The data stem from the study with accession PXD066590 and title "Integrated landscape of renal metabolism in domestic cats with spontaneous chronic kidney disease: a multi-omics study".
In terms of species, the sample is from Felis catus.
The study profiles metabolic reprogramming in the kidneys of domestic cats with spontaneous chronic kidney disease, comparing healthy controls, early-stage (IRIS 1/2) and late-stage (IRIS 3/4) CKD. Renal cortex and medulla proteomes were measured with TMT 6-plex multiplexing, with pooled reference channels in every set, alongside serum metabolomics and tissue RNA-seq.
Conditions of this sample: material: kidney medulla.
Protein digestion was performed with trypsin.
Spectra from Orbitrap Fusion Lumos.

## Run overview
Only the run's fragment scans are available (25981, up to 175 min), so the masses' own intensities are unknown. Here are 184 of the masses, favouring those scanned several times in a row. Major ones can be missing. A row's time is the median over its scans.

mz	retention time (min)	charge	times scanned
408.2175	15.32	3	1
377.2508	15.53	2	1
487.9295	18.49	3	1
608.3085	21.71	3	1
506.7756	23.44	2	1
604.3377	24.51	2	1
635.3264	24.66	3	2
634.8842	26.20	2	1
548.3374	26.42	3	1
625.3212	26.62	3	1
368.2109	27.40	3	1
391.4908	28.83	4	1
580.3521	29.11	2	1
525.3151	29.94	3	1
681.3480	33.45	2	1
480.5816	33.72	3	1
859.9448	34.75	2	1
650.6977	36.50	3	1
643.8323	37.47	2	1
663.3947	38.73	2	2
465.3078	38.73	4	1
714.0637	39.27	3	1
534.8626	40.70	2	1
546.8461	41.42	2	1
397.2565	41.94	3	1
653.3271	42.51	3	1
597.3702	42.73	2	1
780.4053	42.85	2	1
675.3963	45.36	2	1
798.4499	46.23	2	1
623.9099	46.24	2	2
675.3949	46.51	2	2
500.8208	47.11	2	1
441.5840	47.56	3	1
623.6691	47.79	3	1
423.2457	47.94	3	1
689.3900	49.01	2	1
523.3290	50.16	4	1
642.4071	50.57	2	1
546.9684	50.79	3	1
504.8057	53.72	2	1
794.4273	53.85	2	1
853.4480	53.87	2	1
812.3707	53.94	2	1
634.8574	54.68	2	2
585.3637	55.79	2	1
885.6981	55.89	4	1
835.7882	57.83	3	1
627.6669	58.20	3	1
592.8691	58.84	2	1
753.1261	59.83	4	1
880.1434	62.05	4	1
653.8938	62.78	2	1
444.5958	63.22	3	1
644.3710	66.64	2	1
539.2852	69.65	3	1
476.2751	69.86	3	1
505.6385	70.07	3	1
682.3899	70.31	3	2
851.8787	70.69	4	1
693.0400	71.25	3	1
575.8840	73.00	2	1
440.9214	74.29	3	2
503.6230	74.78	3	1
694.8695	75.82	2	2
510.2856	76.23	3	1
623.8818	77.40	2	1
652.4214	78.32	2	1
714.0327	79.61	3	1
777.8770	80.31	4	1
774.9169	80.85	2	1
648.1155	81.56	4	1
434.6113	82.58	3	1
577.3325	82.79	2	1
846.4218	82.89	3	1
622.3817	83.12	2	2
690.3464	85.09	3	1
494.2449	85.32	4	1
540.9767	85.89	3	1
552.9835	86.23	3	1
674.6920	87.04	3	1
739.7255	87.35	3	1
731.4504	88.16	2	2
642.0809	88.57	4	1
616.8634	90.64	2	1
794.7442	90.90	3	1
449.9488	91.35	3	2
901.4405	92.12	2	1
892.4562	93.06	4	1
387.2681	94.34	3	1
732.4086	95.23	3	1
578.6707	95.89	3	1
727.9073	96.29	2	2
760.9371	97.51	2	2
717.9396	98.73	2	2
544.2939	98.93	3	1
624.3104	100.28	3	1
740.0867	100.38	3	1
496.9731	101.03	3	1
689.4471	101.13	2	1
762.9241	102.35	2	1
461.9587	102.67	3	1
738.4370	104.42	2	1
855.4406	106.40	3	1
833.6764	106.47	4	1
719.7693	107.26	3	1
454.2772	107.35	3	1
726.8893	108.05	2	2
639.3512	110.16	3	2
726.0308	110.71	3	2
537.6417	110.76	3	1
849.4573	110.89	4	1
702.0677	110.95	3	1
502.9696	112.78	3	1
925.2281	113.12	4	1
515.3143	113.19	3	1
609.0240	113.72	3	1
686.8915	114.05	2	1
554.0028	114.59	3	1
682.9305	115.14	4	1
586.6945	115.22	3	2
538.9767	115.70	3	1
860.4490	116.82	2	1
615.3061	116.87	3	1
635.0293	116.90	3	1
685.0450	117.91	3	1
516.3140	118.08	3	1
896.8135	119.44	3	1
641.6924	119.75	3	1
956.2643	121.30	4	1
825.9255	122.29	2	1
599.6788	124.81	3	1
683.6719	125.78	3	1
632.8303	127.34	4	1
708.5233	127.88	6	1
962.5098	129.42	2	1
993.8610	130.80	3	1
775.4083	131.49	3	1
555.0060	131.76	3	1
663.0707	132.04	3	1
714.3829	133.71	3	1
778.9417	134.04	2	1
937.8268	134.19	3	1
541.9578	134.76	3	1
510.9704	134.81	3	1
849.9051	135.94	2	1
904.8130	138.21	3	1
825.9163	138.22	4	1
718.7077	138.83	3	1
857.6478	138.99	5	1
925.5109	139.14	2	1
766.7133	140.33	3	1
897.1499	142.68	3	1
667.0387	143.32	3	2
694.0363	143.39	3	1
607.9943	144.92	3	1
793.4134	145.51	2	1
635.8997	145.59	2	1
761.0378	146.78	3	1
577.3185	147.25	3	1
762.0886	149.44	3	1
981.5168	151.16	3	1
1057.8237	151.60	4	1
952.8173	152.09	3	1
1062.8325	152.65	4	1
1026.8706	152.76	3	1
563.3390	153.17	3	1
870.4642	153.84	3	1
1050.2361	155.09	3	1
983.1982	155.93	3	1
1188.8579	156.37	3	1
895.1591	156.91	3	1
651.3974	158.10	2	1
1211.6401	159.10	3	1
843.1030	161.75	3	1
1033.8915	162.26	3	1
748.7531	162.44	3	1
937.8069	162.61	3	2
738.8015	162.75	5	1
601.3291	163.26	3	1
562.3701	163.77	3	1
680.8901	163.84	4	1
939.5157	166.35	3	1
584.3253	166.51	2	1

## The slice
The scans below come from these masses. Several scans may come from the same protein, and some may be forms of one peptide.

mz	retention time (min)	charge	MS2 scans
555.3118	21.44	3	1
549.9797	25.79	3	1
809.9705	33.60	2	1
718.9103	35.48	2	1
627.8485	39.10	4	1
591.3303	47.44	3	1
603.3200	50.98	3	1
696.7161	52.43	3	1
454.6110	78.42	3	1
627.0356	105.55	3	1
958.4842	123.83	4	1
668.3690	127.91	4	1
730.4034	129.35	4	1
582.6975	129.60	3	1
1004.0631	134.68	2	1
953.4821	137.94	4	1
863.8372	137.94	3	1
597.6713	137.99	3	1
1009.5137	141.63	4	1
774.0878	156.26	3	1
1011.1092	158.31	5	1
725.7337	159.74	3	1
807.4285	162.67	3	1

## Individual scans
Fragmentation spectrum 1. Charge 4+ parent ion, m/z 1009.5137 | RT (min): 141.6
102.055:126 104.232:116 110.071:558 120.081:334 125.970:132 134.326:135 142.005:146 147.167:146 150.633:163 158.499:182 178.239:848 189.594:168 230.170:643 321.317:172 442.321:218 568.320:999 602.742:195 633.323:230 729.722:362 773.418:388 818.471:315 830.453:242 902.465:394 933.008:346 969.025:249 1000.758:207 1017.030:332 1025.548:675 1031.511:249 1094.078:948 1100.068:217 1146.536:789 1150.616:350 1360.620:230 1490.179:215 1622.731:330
Candidate: (+229.16)-VLSEDEEDVDFDIIHNANDTFTVK(+229.16)YVPPAAGR
Probability: 90%
Marked peaks: y(6) (568.320) | y(8) (830.453) | y(13)(2+) (818.471) | y(15)(2+) (933.008) | y(17)(2+) (1025.548) | y(18)(2+) (1094.078) | y(18)(3+) (729.722) | y(19)(2+) (1150.616) | b(2) (442.321) | b(5) (773.418) | b(6) (902.465) | b(7) (1031.511) | b(8) (1146.536) | b(10) (1360.620) | b(12) (1622.731) | y(17)-17(2+) (1017.030) | imm E (102.055) | imm H (110.071) | imm F (120.081) | tag ion (230.170)

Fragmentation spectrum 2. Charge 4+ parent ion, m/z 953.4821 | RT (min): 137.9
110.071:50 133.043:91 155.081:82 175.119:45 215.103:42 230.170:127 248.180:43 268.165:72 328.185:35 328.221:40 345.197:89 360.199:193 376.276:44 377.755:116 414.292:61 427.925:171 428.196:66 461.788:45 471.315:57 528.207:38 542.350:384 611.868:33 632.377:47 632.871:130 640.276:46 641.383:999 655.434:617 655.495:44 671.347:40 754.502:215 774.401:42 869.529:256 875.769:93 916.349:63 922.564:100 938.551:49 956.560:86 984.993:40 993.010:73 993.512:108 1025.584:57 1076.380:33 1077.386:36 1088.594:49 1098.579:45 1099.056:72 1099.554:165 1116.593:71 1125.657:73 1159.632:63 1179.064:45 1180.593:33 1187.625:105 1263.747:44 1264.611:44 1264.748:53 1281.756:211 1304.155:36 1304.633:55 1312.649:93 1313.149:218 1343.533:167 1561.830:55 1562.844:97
Candidate: (+229.16)-ALGALVDSC(+57.02)APGLC(+57.02)PDWESWDPRK(+229.16)PVDNAR
Probability: 99%
Marked peaks: y(1) (175.119) | y(3) (360.199) | y(6) (671.347) | y(9) (1281.756) | y(9)(2+) (641.383) | y(9)(3+) (427.925) | y(14)(2+) (993.010) | y(16)(2+) (1099.056) | y(17)(2+) (1179.064) | y(20)(2+) (1312.649) | b(2) (414.292) | b(3) (471.315) | b(4) (542.350) | b(5) (655.434) | b(6) (754.502) | b(7) (869.529) | b(8) (956.560) | b(9) (1116.593) | b(10) (1187.625) | y(9)-18 (1263.747) | y(9)-18(2+) (632.377) | y(9)-17(2+) (632.871) | b(8)-18 (938.551) | b(9)-18 (1098.579) | a(9) (1088.594) | a(10) (1159.632) | int. PG (155.081) | int. VD (215.103) | int. PGL (268.165) | int. LVD (328.185) | int. PGLC(+57.02) (428.196) | int. PDWE (528.207) | int. PGLC(+57.02)PD (640.276) | int. PRK(+229.16)PVD (922.564) | imm C(cam) (133.043) | tag ion (230.170) | y(14)(2+)+i (993.512) | y(16)(2+)+i (1099.554) | y(9)-18+i (1264.748) | y(20)(2+)+i (1313.149)

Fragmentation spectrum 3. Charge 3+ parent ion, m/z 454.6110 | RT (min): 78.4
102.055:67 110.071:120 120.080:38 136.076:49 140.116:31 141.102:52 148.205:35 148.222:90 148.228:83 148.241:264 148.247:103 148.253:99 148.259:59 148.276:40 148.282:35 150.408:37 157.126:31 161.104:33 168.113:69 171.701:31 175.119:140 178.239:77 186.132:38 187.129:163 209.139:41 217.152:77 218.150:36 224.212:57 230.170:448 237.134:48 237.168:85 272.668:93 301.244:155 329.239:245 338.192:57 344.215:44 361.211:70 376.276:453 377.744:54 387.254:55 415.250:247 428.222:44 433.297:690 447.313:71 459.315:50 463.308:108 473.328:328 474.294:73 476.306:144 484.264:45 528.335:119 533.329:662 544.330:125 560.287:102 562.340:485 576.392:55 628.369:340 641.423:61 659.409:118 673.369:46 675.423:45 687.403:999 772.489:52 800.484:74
Candidate: (+229.16)-VFGPGIEGK(+229.16)
Probability: 99%
Marked peaks: y(1) (376.276) | y(2) (433.297) | y(2)(2+) (217.152) | y(3) (562.340) | y(4) (675.423) | y(6)(2+) (415.250) | b(1) (329.239) | b(2) (476.306) | b(3) (533.329) | b(5) (687.403) | b(6) (800.484) | y(3)-18 (544.330) | y(3)-18(2+) (272.668) | a(1) (301.244) | a(5) (659.409) | a(6) (772.489) | imm E (102.055) | imm F (120.080) | tag ion (230.170)

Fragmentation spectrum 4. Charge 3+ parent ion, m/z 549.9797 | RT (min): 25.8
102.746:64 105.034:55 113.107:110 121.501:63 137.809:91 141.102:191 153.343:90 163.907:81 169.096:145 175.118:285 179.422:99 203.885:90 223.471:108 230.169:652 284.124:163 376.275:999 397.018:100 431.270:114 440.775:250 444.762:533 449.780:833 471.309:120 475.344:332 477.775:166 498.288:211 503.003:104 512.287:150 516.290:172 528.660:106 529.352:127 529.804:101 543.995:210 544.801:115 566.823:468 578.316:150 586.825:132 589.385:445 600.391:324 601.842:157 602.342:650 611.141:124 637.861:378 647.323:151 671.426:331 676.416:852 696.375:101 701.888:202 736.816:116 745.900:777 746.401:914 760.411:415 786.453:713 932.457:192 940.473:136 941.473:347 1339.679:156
Candidate: (+229.16)-K(+229.16)EGDLMAAQAR
Probability: 99%
Marked peaks: y(1) (175.118) | y(5) (516.290) | y(6) (647.323) | y(7) (760.411) | y(9) (932.457) | b(4)(2+) (444.762) | b(6)(2+) (566.823) | b(7)(2+) (602.342) | b(8)(2+) (637.861) | b(9)(2+) (701.888) | tag ion (230.169)

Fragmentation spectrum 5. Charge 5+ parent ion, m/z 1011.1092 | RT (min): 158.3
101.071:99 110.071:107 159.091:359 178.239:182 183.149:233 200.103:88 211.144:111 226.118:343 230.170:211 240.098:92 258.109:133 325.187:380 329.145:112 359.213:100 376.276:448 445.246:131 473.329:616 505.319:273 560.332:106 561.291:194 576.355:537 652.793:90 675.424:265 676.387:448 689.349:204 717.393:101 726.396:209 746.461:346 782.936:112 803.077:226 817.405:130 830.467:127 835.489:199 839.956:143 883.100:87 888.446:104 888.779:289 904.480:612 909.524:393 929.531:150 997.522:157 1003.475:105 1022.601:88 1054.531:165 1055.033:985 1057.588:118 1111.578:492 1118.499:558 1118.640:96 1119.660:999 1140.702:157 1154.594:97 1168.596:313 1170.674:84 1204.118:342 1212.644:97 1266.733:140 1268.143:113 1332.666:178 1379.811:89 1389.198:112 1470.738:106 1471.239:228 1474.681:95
Candidate: (+229.16)-EAMQQADDWLGVPQVITPEEIIHPDVDEHSVMTYLSQFPK(+229.16)
Probability: 90%
Marked peaks: y(1) (376.276) | y(2) (473.329) | y(5) (835.489) | y(23)(2+) (1470.738) | b(1) (359.213) | b(3) (561.291) | b(4) (689.349) | b(5) (817.405) | b(6) (888.446) | b(7) (1003.475) | b(8) (1118.499) | b(11) (1474.681) | int. VPQ (325.187) | imm Q (101.071) | imm H (110.071) | imm W (159.091) | tag ion (230.170) | y(23)(2+)+i (1471.239)
Probable second peptide in the scan: (+229.16)-ELGFPGVQIGSHINEWDLNAQELFPIYAVAEK(+229.16)/4 at m/z 1011.54, with y(2) (505.319) | y(3) (576.355) | y(4) (675.424) | b(4) (676.387) | y(5) (746.461) | b(6) (830.467) | y(6) (909.524) | b(7) (929.531) | b(8) (1057.588) | y(8) (1119.660) | b(9) (1170.674) | y(9) (1266.733) | y(10) (1379.811)

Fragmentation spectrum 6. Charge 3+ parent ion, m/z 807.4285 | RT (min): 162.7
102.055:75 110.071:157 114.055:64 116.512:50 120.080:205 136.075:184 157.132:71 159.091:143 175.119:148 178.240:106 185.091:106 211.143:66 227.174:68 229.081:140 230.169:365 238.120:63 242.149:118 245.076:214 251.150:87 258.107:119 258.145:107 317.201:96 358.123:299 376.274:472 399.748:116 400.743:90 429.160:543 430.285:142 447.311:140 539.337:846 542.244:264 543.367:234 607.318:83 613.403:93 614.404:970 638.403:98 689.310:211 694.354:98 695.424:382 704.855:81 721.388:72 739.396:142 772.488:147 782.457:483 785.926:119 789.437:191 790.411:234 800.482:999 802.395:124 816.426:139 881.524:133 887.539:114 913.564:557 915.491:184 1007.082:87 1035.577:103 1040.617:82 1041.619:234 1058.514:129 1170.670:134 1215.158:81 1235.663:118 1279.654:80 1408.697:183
Candidate: no peptide assigned

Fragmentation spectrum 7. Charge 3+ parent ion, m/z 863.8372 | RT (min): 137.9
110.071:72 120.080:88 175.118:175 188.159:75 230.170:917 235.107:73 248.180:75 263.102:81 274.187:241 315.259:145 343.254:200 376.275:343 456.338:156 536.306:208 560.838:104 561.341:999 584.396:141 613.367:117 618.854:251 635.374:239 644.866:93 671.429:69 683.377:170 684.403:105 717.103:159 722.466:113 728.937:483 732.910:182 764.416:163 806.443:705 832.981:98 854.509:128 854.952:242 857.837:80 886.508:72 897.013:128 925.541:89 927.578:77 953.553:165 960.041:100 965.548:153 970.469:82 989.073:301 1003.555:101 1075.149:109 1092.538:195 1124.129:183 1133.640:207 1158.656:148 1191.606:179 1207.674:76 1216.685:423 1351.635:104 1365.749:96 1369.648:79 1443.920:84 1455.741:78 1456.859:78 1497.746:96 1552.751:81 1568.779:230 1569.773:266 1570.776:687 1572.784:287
Candidate: (+229.16)-ILQSFTVDSSK(+229.16)AGLAPLEVR
Probability: 99%
Marked peaks: y(1) (175.118) | y(2) (274.187) | y(5) (613.367) | y(6) (684.403) | y(8) (854.509) | y(9) (925.541) | y(12) (1456.859) | y(12)(2+) (728.937) | y(15)(2+) (886.508) | y(16)(2+) (960.041) | y(17)(2+) (1003.555) | y(19)(2+) (1124.129) | b(1) (343.254) | b(2) (456.338) | b(3) (584.396) | b(4) (671.429) | b(8) (1133.640) | b(11)(2+) (832.981) | b(13)(2+) (897.013) | b(14)(2+) (953.553) | b(15)(2+) (989.073) | b(18)(2+) (1158.656) | a(1) (315.259) | precursor-18(3+) (857.837) | imm F (120.080) | tag ion (230.170)

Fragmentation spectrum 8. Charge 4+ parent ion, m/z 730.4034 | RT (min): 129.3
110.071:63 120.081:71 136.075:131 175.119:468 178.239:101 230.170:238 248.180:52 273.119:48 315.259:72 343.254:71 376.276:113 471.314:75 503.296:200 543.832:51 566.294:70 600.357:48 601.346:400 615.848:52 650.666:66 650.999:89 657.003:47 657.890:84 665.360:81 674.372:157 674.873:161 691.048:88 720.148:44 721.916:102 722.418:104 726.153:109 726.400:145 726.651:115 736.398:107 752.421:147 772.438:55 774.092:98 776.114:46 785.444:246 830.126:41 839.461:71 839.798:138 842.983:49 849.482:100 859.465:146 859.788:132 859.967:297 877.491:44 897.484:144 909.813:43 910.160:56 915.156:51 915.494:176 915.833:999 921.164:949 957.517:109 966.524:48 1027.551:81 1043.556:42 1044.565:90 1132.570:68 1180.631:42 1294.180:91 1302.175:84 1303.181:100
Candidate: (+229.16)-LQEK(+229.16)EDLQELNDRLAVYIDR
Probability: 99%
Marked peaks: y(1) (175.119) | y(4) (566.294) | y(5) (665.360) | y(6) (736.398) | y(7) (849.482) | y(8)(2+) (503.296) | y(11)(2+) (674.372) | y(14)(2+) (859.465) | b(1) (343.254) | b(2) (471.314) | b(3) (600.357) | b(5)(2+) (543.832) | b(6)(2+) (601.346) | b(7)(2+) (657.890) | b(8)(2+) (721.916) | b(10)(2+) (842.983) | b(12)(2+) (957.517) | b(17)(3+) (839.461) | b(19)(3+) (915.494) | y(2)-17 (273.119) | a(1) (315.259) | precursor-17(4+) (726.153) | imm Y (136.075) | tag ion (230.170) | y(11)(2+)+i (674.873) | b(8)(2+)+i (722.418) | precursor-17(4+)+i (726.400) | precursor-17(4+)+2i (726.651) | b(17)(3+)+i (839.798) | y(14)(2+)+i (859.967)

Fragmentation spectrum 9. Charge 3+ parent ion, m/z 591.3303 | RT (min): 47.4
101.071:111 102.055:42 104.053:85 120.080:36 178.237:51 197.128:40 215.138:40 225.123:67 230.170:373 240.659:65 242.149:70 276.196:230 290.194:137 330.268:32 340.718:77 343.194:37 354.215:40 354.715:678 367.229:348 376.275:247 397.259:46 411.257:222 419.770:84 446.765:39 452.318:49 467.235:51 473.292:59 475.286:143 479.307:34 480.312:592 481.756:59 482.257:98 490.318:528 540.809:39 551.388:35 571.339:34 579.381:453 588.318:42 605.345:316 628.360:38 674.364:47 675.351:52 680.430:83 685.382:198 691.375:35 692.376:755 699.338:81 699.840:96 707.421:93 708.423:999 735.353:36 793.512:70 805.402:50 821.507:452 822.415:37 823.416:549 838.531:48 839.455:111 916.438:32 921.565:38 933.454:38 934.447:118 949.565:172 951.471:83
Candidate: (+229.16)-HLVELQMSDNK(+229.16)
Probability: 99%
Marked peaks: y(1) (376.275) | y(2) (490.318) | y(3) (605.345) | y(4) (692.376) | y(5) (823.416) | y(6) (951.471) | b(1) (367.229) | b(2) (480.312) | b(2)(2+) (240.659) | b(3) (579.381) | b(3)(2+) (290.194) | b(4) (708.423) | b(4)(2+) (354.715) | b(5) (821.507) | b(5)(2+) (411.257) | b(6) (949.565) | b(6)(2+) (475.286) | b(7)(2+) (540.809) | y(2)-17 (473.292) | y(3)-17 (588.318) | y(4)-18 (674.364) | y(4)-17 (675.351) | y(5)-18 (805.402) | y(6)-17 (934.447) | y(6)-18(2+) (467.235) | a(2) (452.318) | a(3) (551.388) | a(4) (680.430) | a(5) (793.512) | a(6) (921.565) | int. LQ (242.149) | imm Q (101.071) | imm E (102.055) | imm M (104.053) | tag ion (230.170)

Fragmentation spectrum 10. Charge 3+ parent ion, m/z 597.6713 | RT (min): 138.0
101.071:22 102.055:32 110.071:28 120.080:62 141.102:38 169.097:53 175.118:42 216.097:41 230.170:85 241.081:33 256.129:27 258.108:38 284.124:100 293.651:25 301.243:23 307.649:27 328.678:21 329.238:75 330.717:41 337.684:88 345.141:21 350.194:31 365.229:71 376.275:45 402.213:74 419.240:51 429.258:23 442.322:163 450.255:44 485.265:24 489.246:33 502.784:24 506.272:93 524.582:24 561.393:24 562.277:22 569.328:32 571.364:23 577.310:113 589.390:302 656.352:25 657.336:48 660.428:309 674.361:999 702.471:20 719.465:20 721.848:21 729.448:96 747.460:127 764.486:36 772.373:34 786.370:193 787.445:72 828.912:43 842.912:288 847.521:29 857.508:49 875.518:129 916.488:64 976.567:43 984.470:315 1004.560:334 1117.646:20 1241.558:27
Candidate: (+229.16)-VLFASQEIPASPFR
Probability: 99%
Marked peaks: y(1) (175.118) | y(3) (419.240) | y(4) (506.272) | y(5) (577.310) | y(6) (674.361) | y(6)(2+) (337.684) | y(7) (787.445) | y(8) (916.488) | b(1) (329.238) | b(2) (442.322) | b(3) (589.390) | b(4) (660.428) | b(5) (747.460) | b(6) (875.518) | b(7) (1004.560) | b(8) (1117.646) | y(3)-17 (402.213) | y(4)-17 (489.246) | y(6)-18 (656.352) | y(6)-17 (657.336) | y(6)-18(2+) (328.678) | b(5)-18 (729.448) | b(6)-18 (857.508) | a(1) (301.243) | a(3) (561.393) | a(5) (719.465) | a(6) (847.521) | a(7) (976.567) | int. PA-28 (141.102) | int. PA (169.097) | int. SQ (216.097) | int. PAS (256.129) | int. QE (258.108) | int. SQE (345.141) | imm Q (101.071) | imm E (102.055) | imm F (120.080) | tag ion (230.170)

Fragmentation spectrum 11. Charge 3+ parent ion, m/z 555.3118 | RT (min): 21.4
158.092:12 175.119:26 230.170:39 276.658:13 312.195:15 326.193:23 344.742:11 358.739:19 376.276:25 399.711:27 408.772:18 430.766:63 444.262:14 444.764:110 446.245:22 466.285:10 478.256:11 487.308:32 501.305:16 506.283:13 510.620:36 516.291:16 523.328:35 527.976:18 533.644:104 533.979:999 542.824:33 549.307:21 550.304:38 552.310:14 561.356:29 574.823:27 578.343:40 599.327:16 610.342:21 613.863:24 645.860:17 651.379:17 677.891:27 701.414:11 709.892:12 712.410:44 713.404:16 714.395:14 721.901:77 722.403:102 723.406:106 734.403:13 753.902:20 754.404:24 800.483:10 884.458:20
Compared with scan 4, this peptide measures about 16.00 Da heavier. Recurring here: that scan's b(4)(2+), y(1) and y(5). Shifted by that mass, divided by the ion's charge: scan 4's b(6)(2+) to 574.823, b(7)(2+) to 610.342, b(8)(2+) to 645.860, b(9)(2+) to 709.892.
Candidate: (+229.16)-K(+229.16)EGDLM(+15.99)AAQAR
Probability: 90%
Marked peaks: y(1) (175.119) | y(5) (516.291) | b(2)(2+) (358.739) | b(4)(2+) (444.764) | b(5)(2+) (501.305) | b(6)(2+) (574.823) | b(7)(2+) (610.342) | b(8)(2+) (645.860) | b(9)(2+) (709.892) | y(1)-17 (158.092) | y(6)-64 (599.327) | y(7)-64 (712.410) | y(9)-64 (884.458) | precursor-64(3+) (533.979) | precursor-18(3+) (549.307) | tag ion (230.170)

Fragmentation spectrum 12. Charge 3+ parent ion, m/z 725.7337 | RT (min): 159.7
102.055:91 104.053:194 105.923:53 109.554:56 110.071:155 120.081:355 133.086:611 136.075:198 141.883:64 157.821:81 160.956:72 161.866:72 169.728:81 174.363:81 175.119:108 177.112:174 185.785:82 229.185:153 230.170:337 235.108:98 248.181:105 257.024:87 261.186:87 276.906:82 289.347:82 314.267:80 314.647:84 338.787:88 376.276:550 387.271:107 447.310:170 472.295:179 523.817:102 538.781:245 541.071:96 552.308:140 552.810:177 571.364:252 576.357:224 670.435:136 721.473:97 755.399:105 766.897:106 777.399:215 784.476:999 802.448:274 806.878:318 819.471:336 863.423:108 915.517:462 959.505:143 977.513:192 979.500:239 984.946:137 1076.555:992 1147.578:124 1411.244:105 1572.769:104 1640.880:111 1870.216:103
Candidate: (+229.16)-IEVVNMLAPC(+57.02)AVFDIVR
Probability: 99%
Marked peaks: y(1) (175.119) | y(3) (387.271) | y(7) (819.471) | y(8) (979.500) | y(9) (1076.555) | y(9)(2+) (538.781) | b(2) (472.295) | b(3) (571.364) | b(4) (670.435) | b(5) (784.476) | b(6) (915.517) | y(7)-17 (802.448) | imm E (102.055) | imm M (104.053) | imm F (120.081) | tag ion (230.170)

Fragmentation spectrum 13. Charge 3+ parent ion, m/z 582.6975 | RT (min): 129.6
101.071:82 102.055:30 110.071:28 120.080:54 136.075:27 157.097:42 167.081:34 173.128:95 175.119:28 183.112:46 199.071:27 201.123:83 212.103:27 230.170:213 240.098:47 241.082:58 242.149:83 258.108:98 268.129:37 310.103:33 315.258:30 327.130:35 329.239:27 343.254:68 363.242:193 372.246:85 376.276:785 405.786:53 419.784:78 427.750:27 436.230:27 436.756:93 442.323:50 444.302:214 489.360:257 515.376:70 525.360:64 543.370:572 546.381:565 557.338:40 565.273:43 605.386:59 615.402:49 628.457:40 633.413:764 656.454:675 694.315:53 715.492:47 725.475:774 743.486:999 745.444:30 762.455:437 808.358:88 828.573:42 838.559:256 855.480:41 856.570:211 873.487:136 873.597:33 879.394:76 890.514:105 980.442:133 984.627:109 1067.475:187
Candidate: (+229.16)-LTVLSLQESGLK(+229.16)
Probability: 99%
Marked peaks: y(1) (376.276) | y(2) (489.360) | y(3) (546.381) | y(4) (633.413) | y(5) (762.455) | y(6) (890.514) | b(1) (343.254) | b(2) (444.302) | b(3) (543.370) | b(4) (656.454) | b(5) (743.486) | b(6) (856.570) | b(7) (984.627) | y(4)-18 (615.402) | y(6)-17 (873.487) | y(6)-18(2+) (436.756) | b(3)-18 (525.360) | b(5)-18 (725.475) | b(6)-18 (838.559) | a(1) (315.258) | a(3) (515.376) | a(4) (628.457) | a(5) (715.492) | a(6) (828.573) | int. TV-28 (173.128) | int. TV-18 (183.112) | int. TV (201.123) | int. QE-18 (240.098) | int. LQ (242.149) | int. QE (258.108) | imm Q (101.071) | imm E (102.055) | tag ion (230.170)

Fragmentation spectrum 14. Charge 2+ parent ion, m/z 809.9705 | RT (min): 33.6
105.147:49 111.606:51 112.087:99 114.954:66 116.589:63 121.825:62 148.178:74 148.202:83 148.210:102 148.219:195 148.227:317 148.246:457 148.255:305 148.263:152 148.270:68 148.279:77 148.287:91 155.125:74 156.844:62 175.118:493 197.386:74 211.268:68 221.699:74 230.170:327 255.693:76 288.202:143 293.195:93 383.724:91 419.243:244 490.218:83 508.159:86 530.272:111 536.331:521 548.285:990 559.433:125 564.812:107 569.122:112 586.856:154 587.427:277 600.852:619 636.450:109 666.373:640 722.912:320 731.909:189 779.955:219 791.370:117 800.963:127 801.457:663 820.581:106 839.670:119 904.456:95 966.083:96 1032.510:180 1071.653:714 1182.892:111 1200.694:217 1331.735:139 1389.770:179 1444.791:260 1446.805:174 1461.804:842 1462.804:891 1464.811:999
Candidate: (+229.16)-K(+229.16)QLQDEMLR
Probability: 99%
Marked peaks: y(1) (175.118) | y(2) (288.202) | y(3) (419.243) | y(4) (548.285) | y(6) (791.370) | y(7) (904.456) | y(8) (1032.510) | b(1) (587.427) | b(5) (1071.653) | b(5)(2+) (536.331) | b(6) (1200.694) | b(6)(2+) (600.852) | b(7) (1331.735) | b(7)(2+) (666.373) | b(8)(2+) (722.912) | y(4)-18 (530.272) | a(1) (559.433) | precursor-18(2+) (800.963) | precursor-17(2+) (801.457) | imm R-17 (112.087) | tag ion (230.170)

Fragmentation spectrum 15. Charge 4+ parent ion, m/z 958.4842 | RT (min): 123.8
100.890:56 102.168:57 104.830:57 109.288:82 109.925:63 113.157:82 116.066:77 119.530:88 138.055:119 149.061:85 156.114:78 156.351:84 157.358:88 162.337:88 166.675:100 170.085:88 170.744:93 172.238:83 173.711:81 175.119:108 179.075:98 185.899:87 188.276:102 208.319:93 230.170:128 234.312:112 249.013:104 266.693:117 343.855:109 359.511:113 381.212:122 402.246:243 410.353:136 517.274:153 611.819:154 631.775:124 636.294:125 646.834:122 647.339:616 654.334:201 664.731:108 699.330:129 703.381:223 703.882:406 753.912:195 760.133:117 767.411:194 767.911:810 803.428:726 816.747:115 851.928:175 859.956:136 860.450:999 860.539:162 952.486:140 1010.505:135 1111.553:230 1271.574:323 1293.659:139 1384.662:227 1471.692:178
Candidate: (+229.16)-C(+57.02)K(+229.16)DIC(+57.02)SALQANPSLTELSLC(+57.02)TNELHDAGVR
Probability: 99%
Marked peaks: y(1) (175.119) | y(4) (402.246) | y(5) (517.274) | y(6) (654.334) | y(7) (767.411) | y(9) (1010.505) | y(10) (1111.553) | y(11) (1271.574) | y(11)(2+) (636.294) | y(12) (1384.662) | y(13) (1471.692) | b(6)(2+) (611.819) | b(7) (1293.659) | b(7)(2+) (647.339) | b(8)(2+) (703.882) | b(9)(2+) (767.911) | b(10)(2+) (803.428) | b(11)(2+) (860.450) | b(13)(2+) (952.486) | b(11)-17(2+) (851.928) | tag ion (230.170)

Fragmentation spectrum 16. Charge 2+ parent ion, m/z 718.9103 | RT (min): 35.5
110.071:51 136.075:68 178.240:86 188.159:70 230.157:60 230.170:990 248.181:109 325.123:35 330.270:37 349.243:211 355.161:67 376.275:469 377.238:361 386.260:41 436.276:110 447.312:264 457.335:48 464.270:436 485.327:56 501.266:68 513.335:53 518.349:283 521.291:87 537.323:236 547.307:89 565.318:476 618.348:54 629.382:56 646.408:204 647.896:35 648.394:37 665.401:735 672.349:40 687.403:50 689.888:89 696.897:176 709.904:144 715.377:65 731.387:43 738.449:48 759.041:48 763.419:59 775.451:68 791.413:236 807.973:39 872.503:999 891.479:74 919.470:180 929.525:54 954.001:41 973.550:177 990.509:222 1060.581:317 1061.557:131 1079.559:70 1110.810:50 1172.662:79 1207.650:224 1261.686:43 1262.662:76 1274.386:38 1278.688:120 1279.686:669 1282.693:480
Candidate: (+229.16)-FSTPEQAAK(+229.16)
Probability: 99%
Marked peaks: y(1) (376.275) | y(2) (447.312) | y(3) (518.349) | y(4) (646.408) | y(5) (775.451) | y(6) (872.503) | y(7) (973.550) | y(8) (1060.581) | b(1) (377.238) | b(2) (464.270) | b(3) (565.318) | b(5) (791.413) | b(6) (919.470) | b(7) (990.509) | y(4)-17 (629.382) | b(3)-18 (547.307) | a(1) (349.243) | a(2) (436.276) | a(3) (537.323) | a(5) (763.419) | a(6) (891.479) | precursor-18(2+) (709.904) | int. PEQ (355.161) | tag ion (230.170)

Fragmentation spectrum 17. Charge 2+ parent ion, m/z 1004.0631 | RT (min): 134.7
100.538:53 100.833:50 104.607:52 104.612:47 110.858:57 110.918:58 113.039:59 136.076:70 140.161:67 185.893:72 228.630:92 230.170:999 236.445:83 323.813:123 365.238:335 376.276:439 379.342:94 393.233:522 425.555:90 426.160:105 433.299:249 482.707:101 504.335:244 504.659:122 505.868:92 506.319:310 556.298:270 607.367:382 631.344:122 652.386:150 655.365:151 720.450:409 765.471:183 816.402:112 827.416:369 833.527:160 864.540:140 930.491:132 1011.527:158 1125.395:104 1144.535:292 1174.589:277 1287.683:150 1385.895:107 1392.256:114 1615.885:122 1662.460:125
Candidate: (+229.16)-YITLIYTNYEAGK(+229.16)
Probability: 99%
Marked peaks: y(1) (376.276) | y(2) (433.299) | y(3) (504.335) | y(7) (1011.527) | y(8) (1174.589) | y(9) (1287.683) | b(1) (393.233) | b(2) (506.319) | b(3) (607.367) | b(4) (720.450) | b(5) (833.527) | a(1) (365.238) | imm Y (136.076) | tag ion (230.170)
Probable second peptide in the scan: (+229.16)-YYVGDTTDVLFEK(+229.16)/2 at m/z 1004.54, with b(2) (556.298) | y(3) (652.386) | b(3) (655.365) | y(4) (765.471) | b(5) (827.416) | y(5) (864.540) | b(8) (1144.535)

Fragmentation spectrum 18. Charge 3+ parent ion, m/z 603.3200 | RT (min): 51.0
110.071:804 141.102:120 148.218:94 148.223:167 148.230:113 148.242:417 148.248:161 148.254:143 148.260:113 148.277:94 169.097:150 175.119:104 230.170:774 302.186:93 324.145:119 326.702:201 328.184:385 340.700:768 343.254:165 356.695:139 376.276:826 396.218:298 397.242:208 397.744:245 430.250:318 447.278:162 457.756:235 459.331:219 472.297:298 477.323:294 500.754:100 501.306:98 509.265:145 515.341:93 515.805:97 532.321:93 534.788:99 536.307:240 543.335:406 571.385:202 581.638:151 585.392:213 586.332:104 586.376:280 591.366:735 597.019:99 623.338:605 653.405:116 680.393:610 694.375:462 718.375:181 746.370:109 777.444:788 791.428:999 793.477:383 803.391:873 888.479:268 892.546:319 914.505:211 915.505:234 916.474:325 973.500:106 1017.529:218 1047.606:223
Candidate: (+229.16)-LENC(+57.02)GLTPASC(+57.02)K(+229.16)
Probability: 99%
Marked peaks: y(1) (376.276) | y(2) (536.307) | y(3) (623.338) | y(4) (694.375) | y(5) (791.428) | y(5)(2+) (396.218) | b(1) (343.254) | b(2) (472.297) | b(4) (746.370) | b(5) (803.391) | b(6) (916.474) | b(7) (1017.529) | a(4) (718.375) | a(6) (888.479) | tag ion (230.170)

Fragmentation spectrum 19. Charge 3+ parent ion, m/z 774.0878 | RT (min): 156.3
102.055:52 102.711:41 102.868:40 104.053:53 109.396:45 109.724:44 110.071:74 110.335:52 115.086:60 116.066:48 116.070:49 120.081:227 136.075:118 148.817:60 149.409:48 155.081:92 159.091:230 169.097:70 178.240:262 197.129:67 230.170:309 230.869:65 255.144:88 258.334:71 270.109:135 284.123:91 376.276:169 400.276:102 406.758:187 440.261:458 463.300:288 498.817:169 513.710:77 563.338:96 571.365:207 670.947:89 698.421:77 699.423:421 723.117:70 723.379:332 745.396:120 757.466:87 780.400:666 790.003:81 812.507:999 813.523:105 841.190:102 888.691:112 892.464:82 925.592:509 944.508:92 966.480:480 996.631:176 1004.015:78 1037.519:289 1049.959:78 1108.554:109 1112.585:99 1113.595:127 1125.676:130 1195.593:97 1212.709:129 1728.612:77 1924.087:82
Candidate: (+229.16)-LLDQLLAESAAWGPGEPAPR
Probability: 99%
Marked peaks: y(4) (440.261) | y(7) (723.379) | y(8) (780.400) | y(9) (966.480) | y(10) (1037.519) | y(11) (1108.554) | y(12) (1195.593) | b(3) (571.365) | b(4) (699.423) | b(5) (812.507) | b(6) (925.592) | b(7) (996.631) | b(8) (1125.676) | b(9) (1212.709) | y(2)-17 (255.144) | int. GP (155.081) | int. PA (169.097) | int. PGE (284.123) | imm E (102.055) | imm W (159.091) | tag ion (230.170)

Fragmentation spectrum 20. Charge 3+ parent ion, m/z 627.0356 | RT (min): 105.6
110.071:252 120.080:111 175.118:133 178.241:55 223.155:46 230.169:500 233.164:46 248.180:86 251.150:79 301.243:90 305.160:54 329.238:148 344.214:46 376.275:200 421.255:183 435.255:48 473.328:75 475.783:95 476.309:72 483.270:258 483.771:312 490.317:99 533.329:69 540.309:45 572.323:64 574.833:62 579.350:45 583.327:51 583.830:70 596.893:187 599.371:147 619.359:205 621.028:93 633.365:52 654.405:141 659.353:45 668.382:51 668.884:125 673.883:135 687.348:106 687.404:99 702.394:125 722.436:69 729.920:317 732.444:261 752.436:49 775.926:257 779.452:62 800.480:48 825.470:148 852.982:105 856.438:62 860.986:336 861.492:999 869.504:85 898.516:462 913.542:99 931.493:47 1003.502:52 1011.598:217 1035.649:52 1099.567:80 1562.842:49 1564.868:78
Relative to scan 3, the neutral mass is about 517.27 Da heavier. The peaks in common include that scan's b(1), b(2), b(3), b(5) and b(6). Shifted by that mass, divided by the ion's charge: that scan's y(2)(2+) to 475.783 (y(6)(2+) here), y(6)(2+) to 673.883 (y(10)(2+) here).
Candidate: (+229.16)-VFGPGIEGK(+229.16)DVFR
Probability: 99%
Marked peaks: y(1) (175.118) | y(3) (421.255) | y(6)(2+) (475.783) | y(7)(2+) (540.309) | y(10)(2+) (673.883) | y(11)(2+) (702.394) | y(12)(2+) (775.926) | b(1) (329.238) | b(2) (476.309) | b(3) (533.329) | b(5) (687.404) | b(6) (800.480) | b(10)(2+) (729.920) | b(11)(2+) (779.452) | b(12)(2+) (852.982) | y(2)-17 (305.160) | a(1) (301.243) | precursor-18(3+) (621.028) | int. EGK(+229.16)D (659.353) | imm F (120.080) | tag ion (230.169)
Probable second peptide in the scan: (+229.16)-LGAQLADLHLENK(+229.16)/3 at m/z 627.37, with y(1) (376.275) | y(2) (490.317) | b(4) (599.371) | y(3) (619.359) | y(4) (732.444) | y(5) (869.504) | b(7) (898.516) | b(8) (1011.598)

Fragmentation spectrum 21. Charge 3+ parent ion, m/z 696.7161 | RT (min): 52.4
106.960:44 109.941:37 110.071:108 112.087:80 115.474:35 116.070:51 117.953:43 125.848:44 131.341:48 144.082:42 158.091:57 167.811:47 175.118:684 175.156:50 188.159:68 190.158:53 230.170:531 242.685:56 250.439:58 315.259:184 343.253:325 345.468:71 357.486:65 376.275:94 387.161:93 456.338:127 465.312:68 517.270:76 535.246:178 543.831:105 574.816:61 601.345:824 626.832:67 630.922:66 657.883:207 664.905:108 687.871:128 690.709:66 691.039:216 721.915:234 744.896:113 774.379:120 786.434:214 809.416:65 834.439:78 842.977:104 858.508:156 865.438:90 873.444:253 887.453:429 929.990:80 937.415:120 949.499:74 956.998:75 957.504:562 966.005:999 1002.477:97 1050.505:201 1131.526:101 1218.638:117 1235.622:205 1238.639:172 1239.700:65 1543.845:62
Relative to scan 8, the neutral mass is about 830.46 Da lighter. Shared peaks include scan 8's b(1), b(5)(2+), b(6)(2+), b(7)(2+), b(8)(2+), b(10)(2+), b(12)(2+) and y(1).
Candidate: (+229.16)-LQEK(+229.16)EDLQELNDR
Probability: 99%
Marked peaks: y(1) (175.118) | y(4) (517.270) | y(6) (774.379) | y(7) (887.453) | y(8) (1002.477) | y(9) (1131.526) | y(10)(2+) (744.896) | y(11)(2+) (809.416) | y(12)(2+) (873.444) | b(1) (343.253) | b(5)(2+) (543.831) | b(6)(2+) (601.345) | b(7)(2+) (657.883) | b(8)(2+) (721.915) | b(9)(2+) (786.434) | b(10)(2+) (842.977) | b(12)(2+) (957.504) | y(1)-17 (158.091) | y(3)-17 (387.161) | a(1) (315.259) | precursor-18(3+) (690.709) | precursor-17(3+) (691.039) | imm R-17 (112.087) | tag ion (230.170)

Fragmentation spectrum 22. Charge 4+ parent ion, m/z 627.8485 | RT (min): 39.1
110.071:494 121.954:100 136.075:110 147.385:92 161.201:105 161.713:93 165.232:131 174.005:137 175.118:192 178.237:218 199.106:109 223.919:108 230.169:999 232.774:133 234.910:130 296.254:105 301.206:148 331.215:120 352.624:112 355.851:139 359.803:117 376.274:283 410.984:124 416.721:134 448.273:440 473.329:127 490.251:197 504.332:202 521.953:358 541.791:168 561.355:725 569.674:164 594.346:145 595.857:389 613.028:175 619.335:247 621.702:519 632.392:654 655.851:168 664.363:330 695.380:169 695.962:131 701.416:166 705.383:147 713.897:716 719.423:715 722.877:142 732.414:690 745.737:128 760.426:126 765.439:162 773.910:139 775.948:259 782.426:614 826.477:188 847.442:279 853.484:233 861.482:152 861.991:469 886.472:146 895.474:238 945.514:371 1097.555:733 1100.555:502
Candidate: (+229.16)-AFLASPEHVNRPIN(+0.98)GNGK(+229.16)Q
Probability: 85%
Runners-up: (+229.16)-AFLASPEHVNRPINGN(+0.98)GK(+229.16)Q - 10%
Marked peaks for the first candidate: y(2) (504.332) | y(5) (732.414) | y(6) (847.442) | y(10)(2+) (664.363) | y(11)(2+) (713.897) | y(12)(2+) (782.426) | y(12)(3+) (521.953) | y(14)(2+) (895.474) | b(1) (301.206) | b(2) (448.273) | b(3) (561.355) | b(4) (632.392) | b(5) (719.423) | b(7) (945.514) | b(8)(2+) (541.791) | y(10)-17(2+) (655.851) | y(11)-17(2+) (705.383) | y(12)-17(2+) (773.910) | y(14)-18(2+) (886.472) | b(5)-18 (701.416) | imm H (110.071) | tag ion (230.169)

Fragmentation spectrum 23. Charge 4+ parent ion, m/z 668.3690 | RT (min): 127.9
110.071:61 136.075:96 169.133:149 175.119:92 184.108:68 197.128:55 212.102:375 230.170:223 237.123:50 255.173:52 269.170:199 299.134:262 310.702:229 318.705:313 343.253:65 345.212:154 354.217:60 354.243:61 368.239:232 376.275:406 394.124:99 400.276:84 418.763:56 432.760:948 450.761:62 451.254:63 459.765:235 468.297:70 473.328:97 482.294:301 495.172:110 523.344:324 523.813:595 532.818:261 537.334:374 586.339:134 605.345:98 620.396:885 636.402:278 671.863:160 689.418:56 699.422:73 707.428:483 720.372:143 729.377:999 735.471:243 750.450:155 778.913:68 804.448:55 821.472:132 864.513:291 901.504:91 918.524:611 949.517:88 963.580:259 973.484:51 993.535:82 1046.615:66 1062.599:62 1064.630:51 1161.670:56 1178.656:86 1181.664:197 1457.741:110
Candidate: (+229.16)-GLHVVEVTYDDVPVPNSPFK(+229.16)
Probability: 99%
Marked peaks: y(1) (376.275) | y(2) (523.344) | y(3) (620.396) | y(3)(2+) (310.702) | y(4) (707.428) | y(4)(2+) (354.217) | y(5) (821.472) | y(6) (918.524) | y(6)(2+) (459.765) | b(2) (400.276) | b(3) (537.334) | b(3)(2+) (269.170) | b(4) (636.402) | b(4)(2+) (318.705) | b(5) (735.471) | b(5)(2+) (368.239) | b(6) (864.513) | b(6)(2+) (432.760) | b(7) (963.580) | b(7)(2+) (482.294) | b(8) (1064.630) | b(8)(2+) (532.818) | b(10)(2+) (671.863) | b(11) (1457.741) | b(11)(2+) (729.377) | b(12)(2+) (778.913) | y(4)-18 (689.418) | y(4)-18(2+) (345.212) | y(5)-17 (804.448) | y(6)-17 (901.504) | y(6)-18(2+) (450.761) | y(6)-17(2+) (451.254) | b(8)-18 (1046.615) | b(8)-18(2+) (523.813) | b(9)-18(2+) (605.345) | b(11)-18(2+) (720.372) | int. VP-28 (169.133) | int. PN-28 (184.108) | int. VP (197.128) | int. PN (212.102) | int. PNS (299.134) | int. YDD (394.124) | int. TYDD (495.172) | imm H (110.071) | imm Y (136.075) | tag ion (230.170)
Probable second peptide in the scan: (+229.16)-LQDLYSIVR/2 at m/z 668.39, with y(1) (175.119) | b(3) (586.339) | b(4) (699.422) | y(6) (750.450) | b(6) (949.517) | y(8) (993.535) | b(7) (1062.599) | b(8) (1161.670)

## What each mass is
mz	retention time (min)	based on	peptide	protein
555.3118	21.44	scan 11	(+229.16)-K(+229.16)EGDLM(+15.99)AAQAR	LMNA
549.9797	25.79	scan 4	(+229.16)-K(+229.16)EGDLMAAQAR	LMNA
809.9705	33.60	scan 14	(+229.16)-K(+229.16)QLQDEMLR	LMNA
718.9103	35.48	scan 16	(+229.16)-FSTPEQAAK(+229.16)	HNRNPL
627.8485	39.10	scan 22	(+229.16)-AFLASPEHVNRPIN(+0.98)GNGK(+229.16)Q (site uncertain)	GSTP1
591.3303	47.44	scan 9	(+229.16)-HLVELQMSDNK(+229.16)	RNH1
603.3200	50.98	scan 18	(+229.16)-LENC(+57.02)GLTPASC(+57.02)K(+229.16)	RNH1
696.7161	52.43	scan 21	(+229.16)-LQEK(+229.16)EDLQELNDR	LMNA
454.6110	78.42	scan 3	(+229.16)-VFGPGIEGK(+229.16)	FLNB
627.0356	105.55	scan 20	(+229.16)-VFGPGIEGK(+229.16)DVFR	FLNB
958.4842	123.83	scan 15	(+229.16)-C(+57.02)K(+229.16)DIC(+57.02)SALQANPSLTELSLC(+57.02)TNELHDAGVR	RNH1
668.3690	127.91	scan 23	(+229.16)-GLHVVEVTYDDVPVPNSPFK(+229.16)	FLNB
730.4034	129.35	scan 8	(+229.16)-LQEK(+229.16)EDLQELNDRLAVYIDR	LMNA
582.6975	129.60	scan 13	(+229.16)-LTVLSLQESGLK(+229.16)	FLNB
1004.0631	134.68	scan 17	(+229.16)-YITLIYTNYEAGK(+229.16)	GSTP1
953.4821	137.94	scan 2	(+229.16)-ALGALVDSC(+57.02)APGLC(+57.02)PDWESWDPRK(+229.16)PVDNAR	FLNB
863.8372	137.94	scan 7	(+229.16)-ILQSFTVDSSK(+229.16)AGLAPLEVR	FLNB
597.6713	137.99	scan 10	(+229.16)-VLFASQEIPASPFR	FLNB
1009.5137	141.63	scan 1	(+229.16)-VLSEDEEDVDFDIIHNANDTFTVK(+229.16)YVPPAAGR	FLNB
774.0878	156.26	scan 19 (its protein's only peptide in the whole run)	(+229.16)-LLDQLLAESAAWGPGEPAPR	CYS1 (rests on one peptide)
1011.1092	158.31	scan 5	(+229.16)-EAMQQADDWLGVPQVITPEEIIHPDVDEHSVMTYLSQFPK(+229.16)	FLNB
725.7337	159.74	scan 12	(+229.16)-IEVVNMLAPC(+57.02)AVFDIVR	a variant or close relative of ERLIN2
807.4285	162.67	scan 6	unassigned	-

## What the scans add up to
- Scans 1, 2, 3, 5, 7, 10, 13, 20 and 23: 9 peptides of Calponin-homology (CH) domain-containing protein (FLNB, A0ABI7YC43). These scans cover residues 170-239, 787-818, 823-836, 1233-1245, 1300-1319, 1439-1458 and 2321-2332 of its 2633 residues.
- Scans 4, 8, 11, 14 and 21: 4 peptides of Lamin A/C (LMNA, A0ABI7X8J7). These scans cover residues 29-48, 123-133 and 181-189 of its 634 residues.
- Scans 9, 15 and 18: 3 peptides of Ribonuclease inhibitor (RNH1, A0ABI7W5Q9). These scans cover residues 83-112, 244-255 and 380-390 of its 499 residues.
- Scans 17 and 22: 2 peptides of glutathione transferase (GSTP1, A0ABI7Z468). These scans cover residues 332-344 and 420-438 of its 438 residues.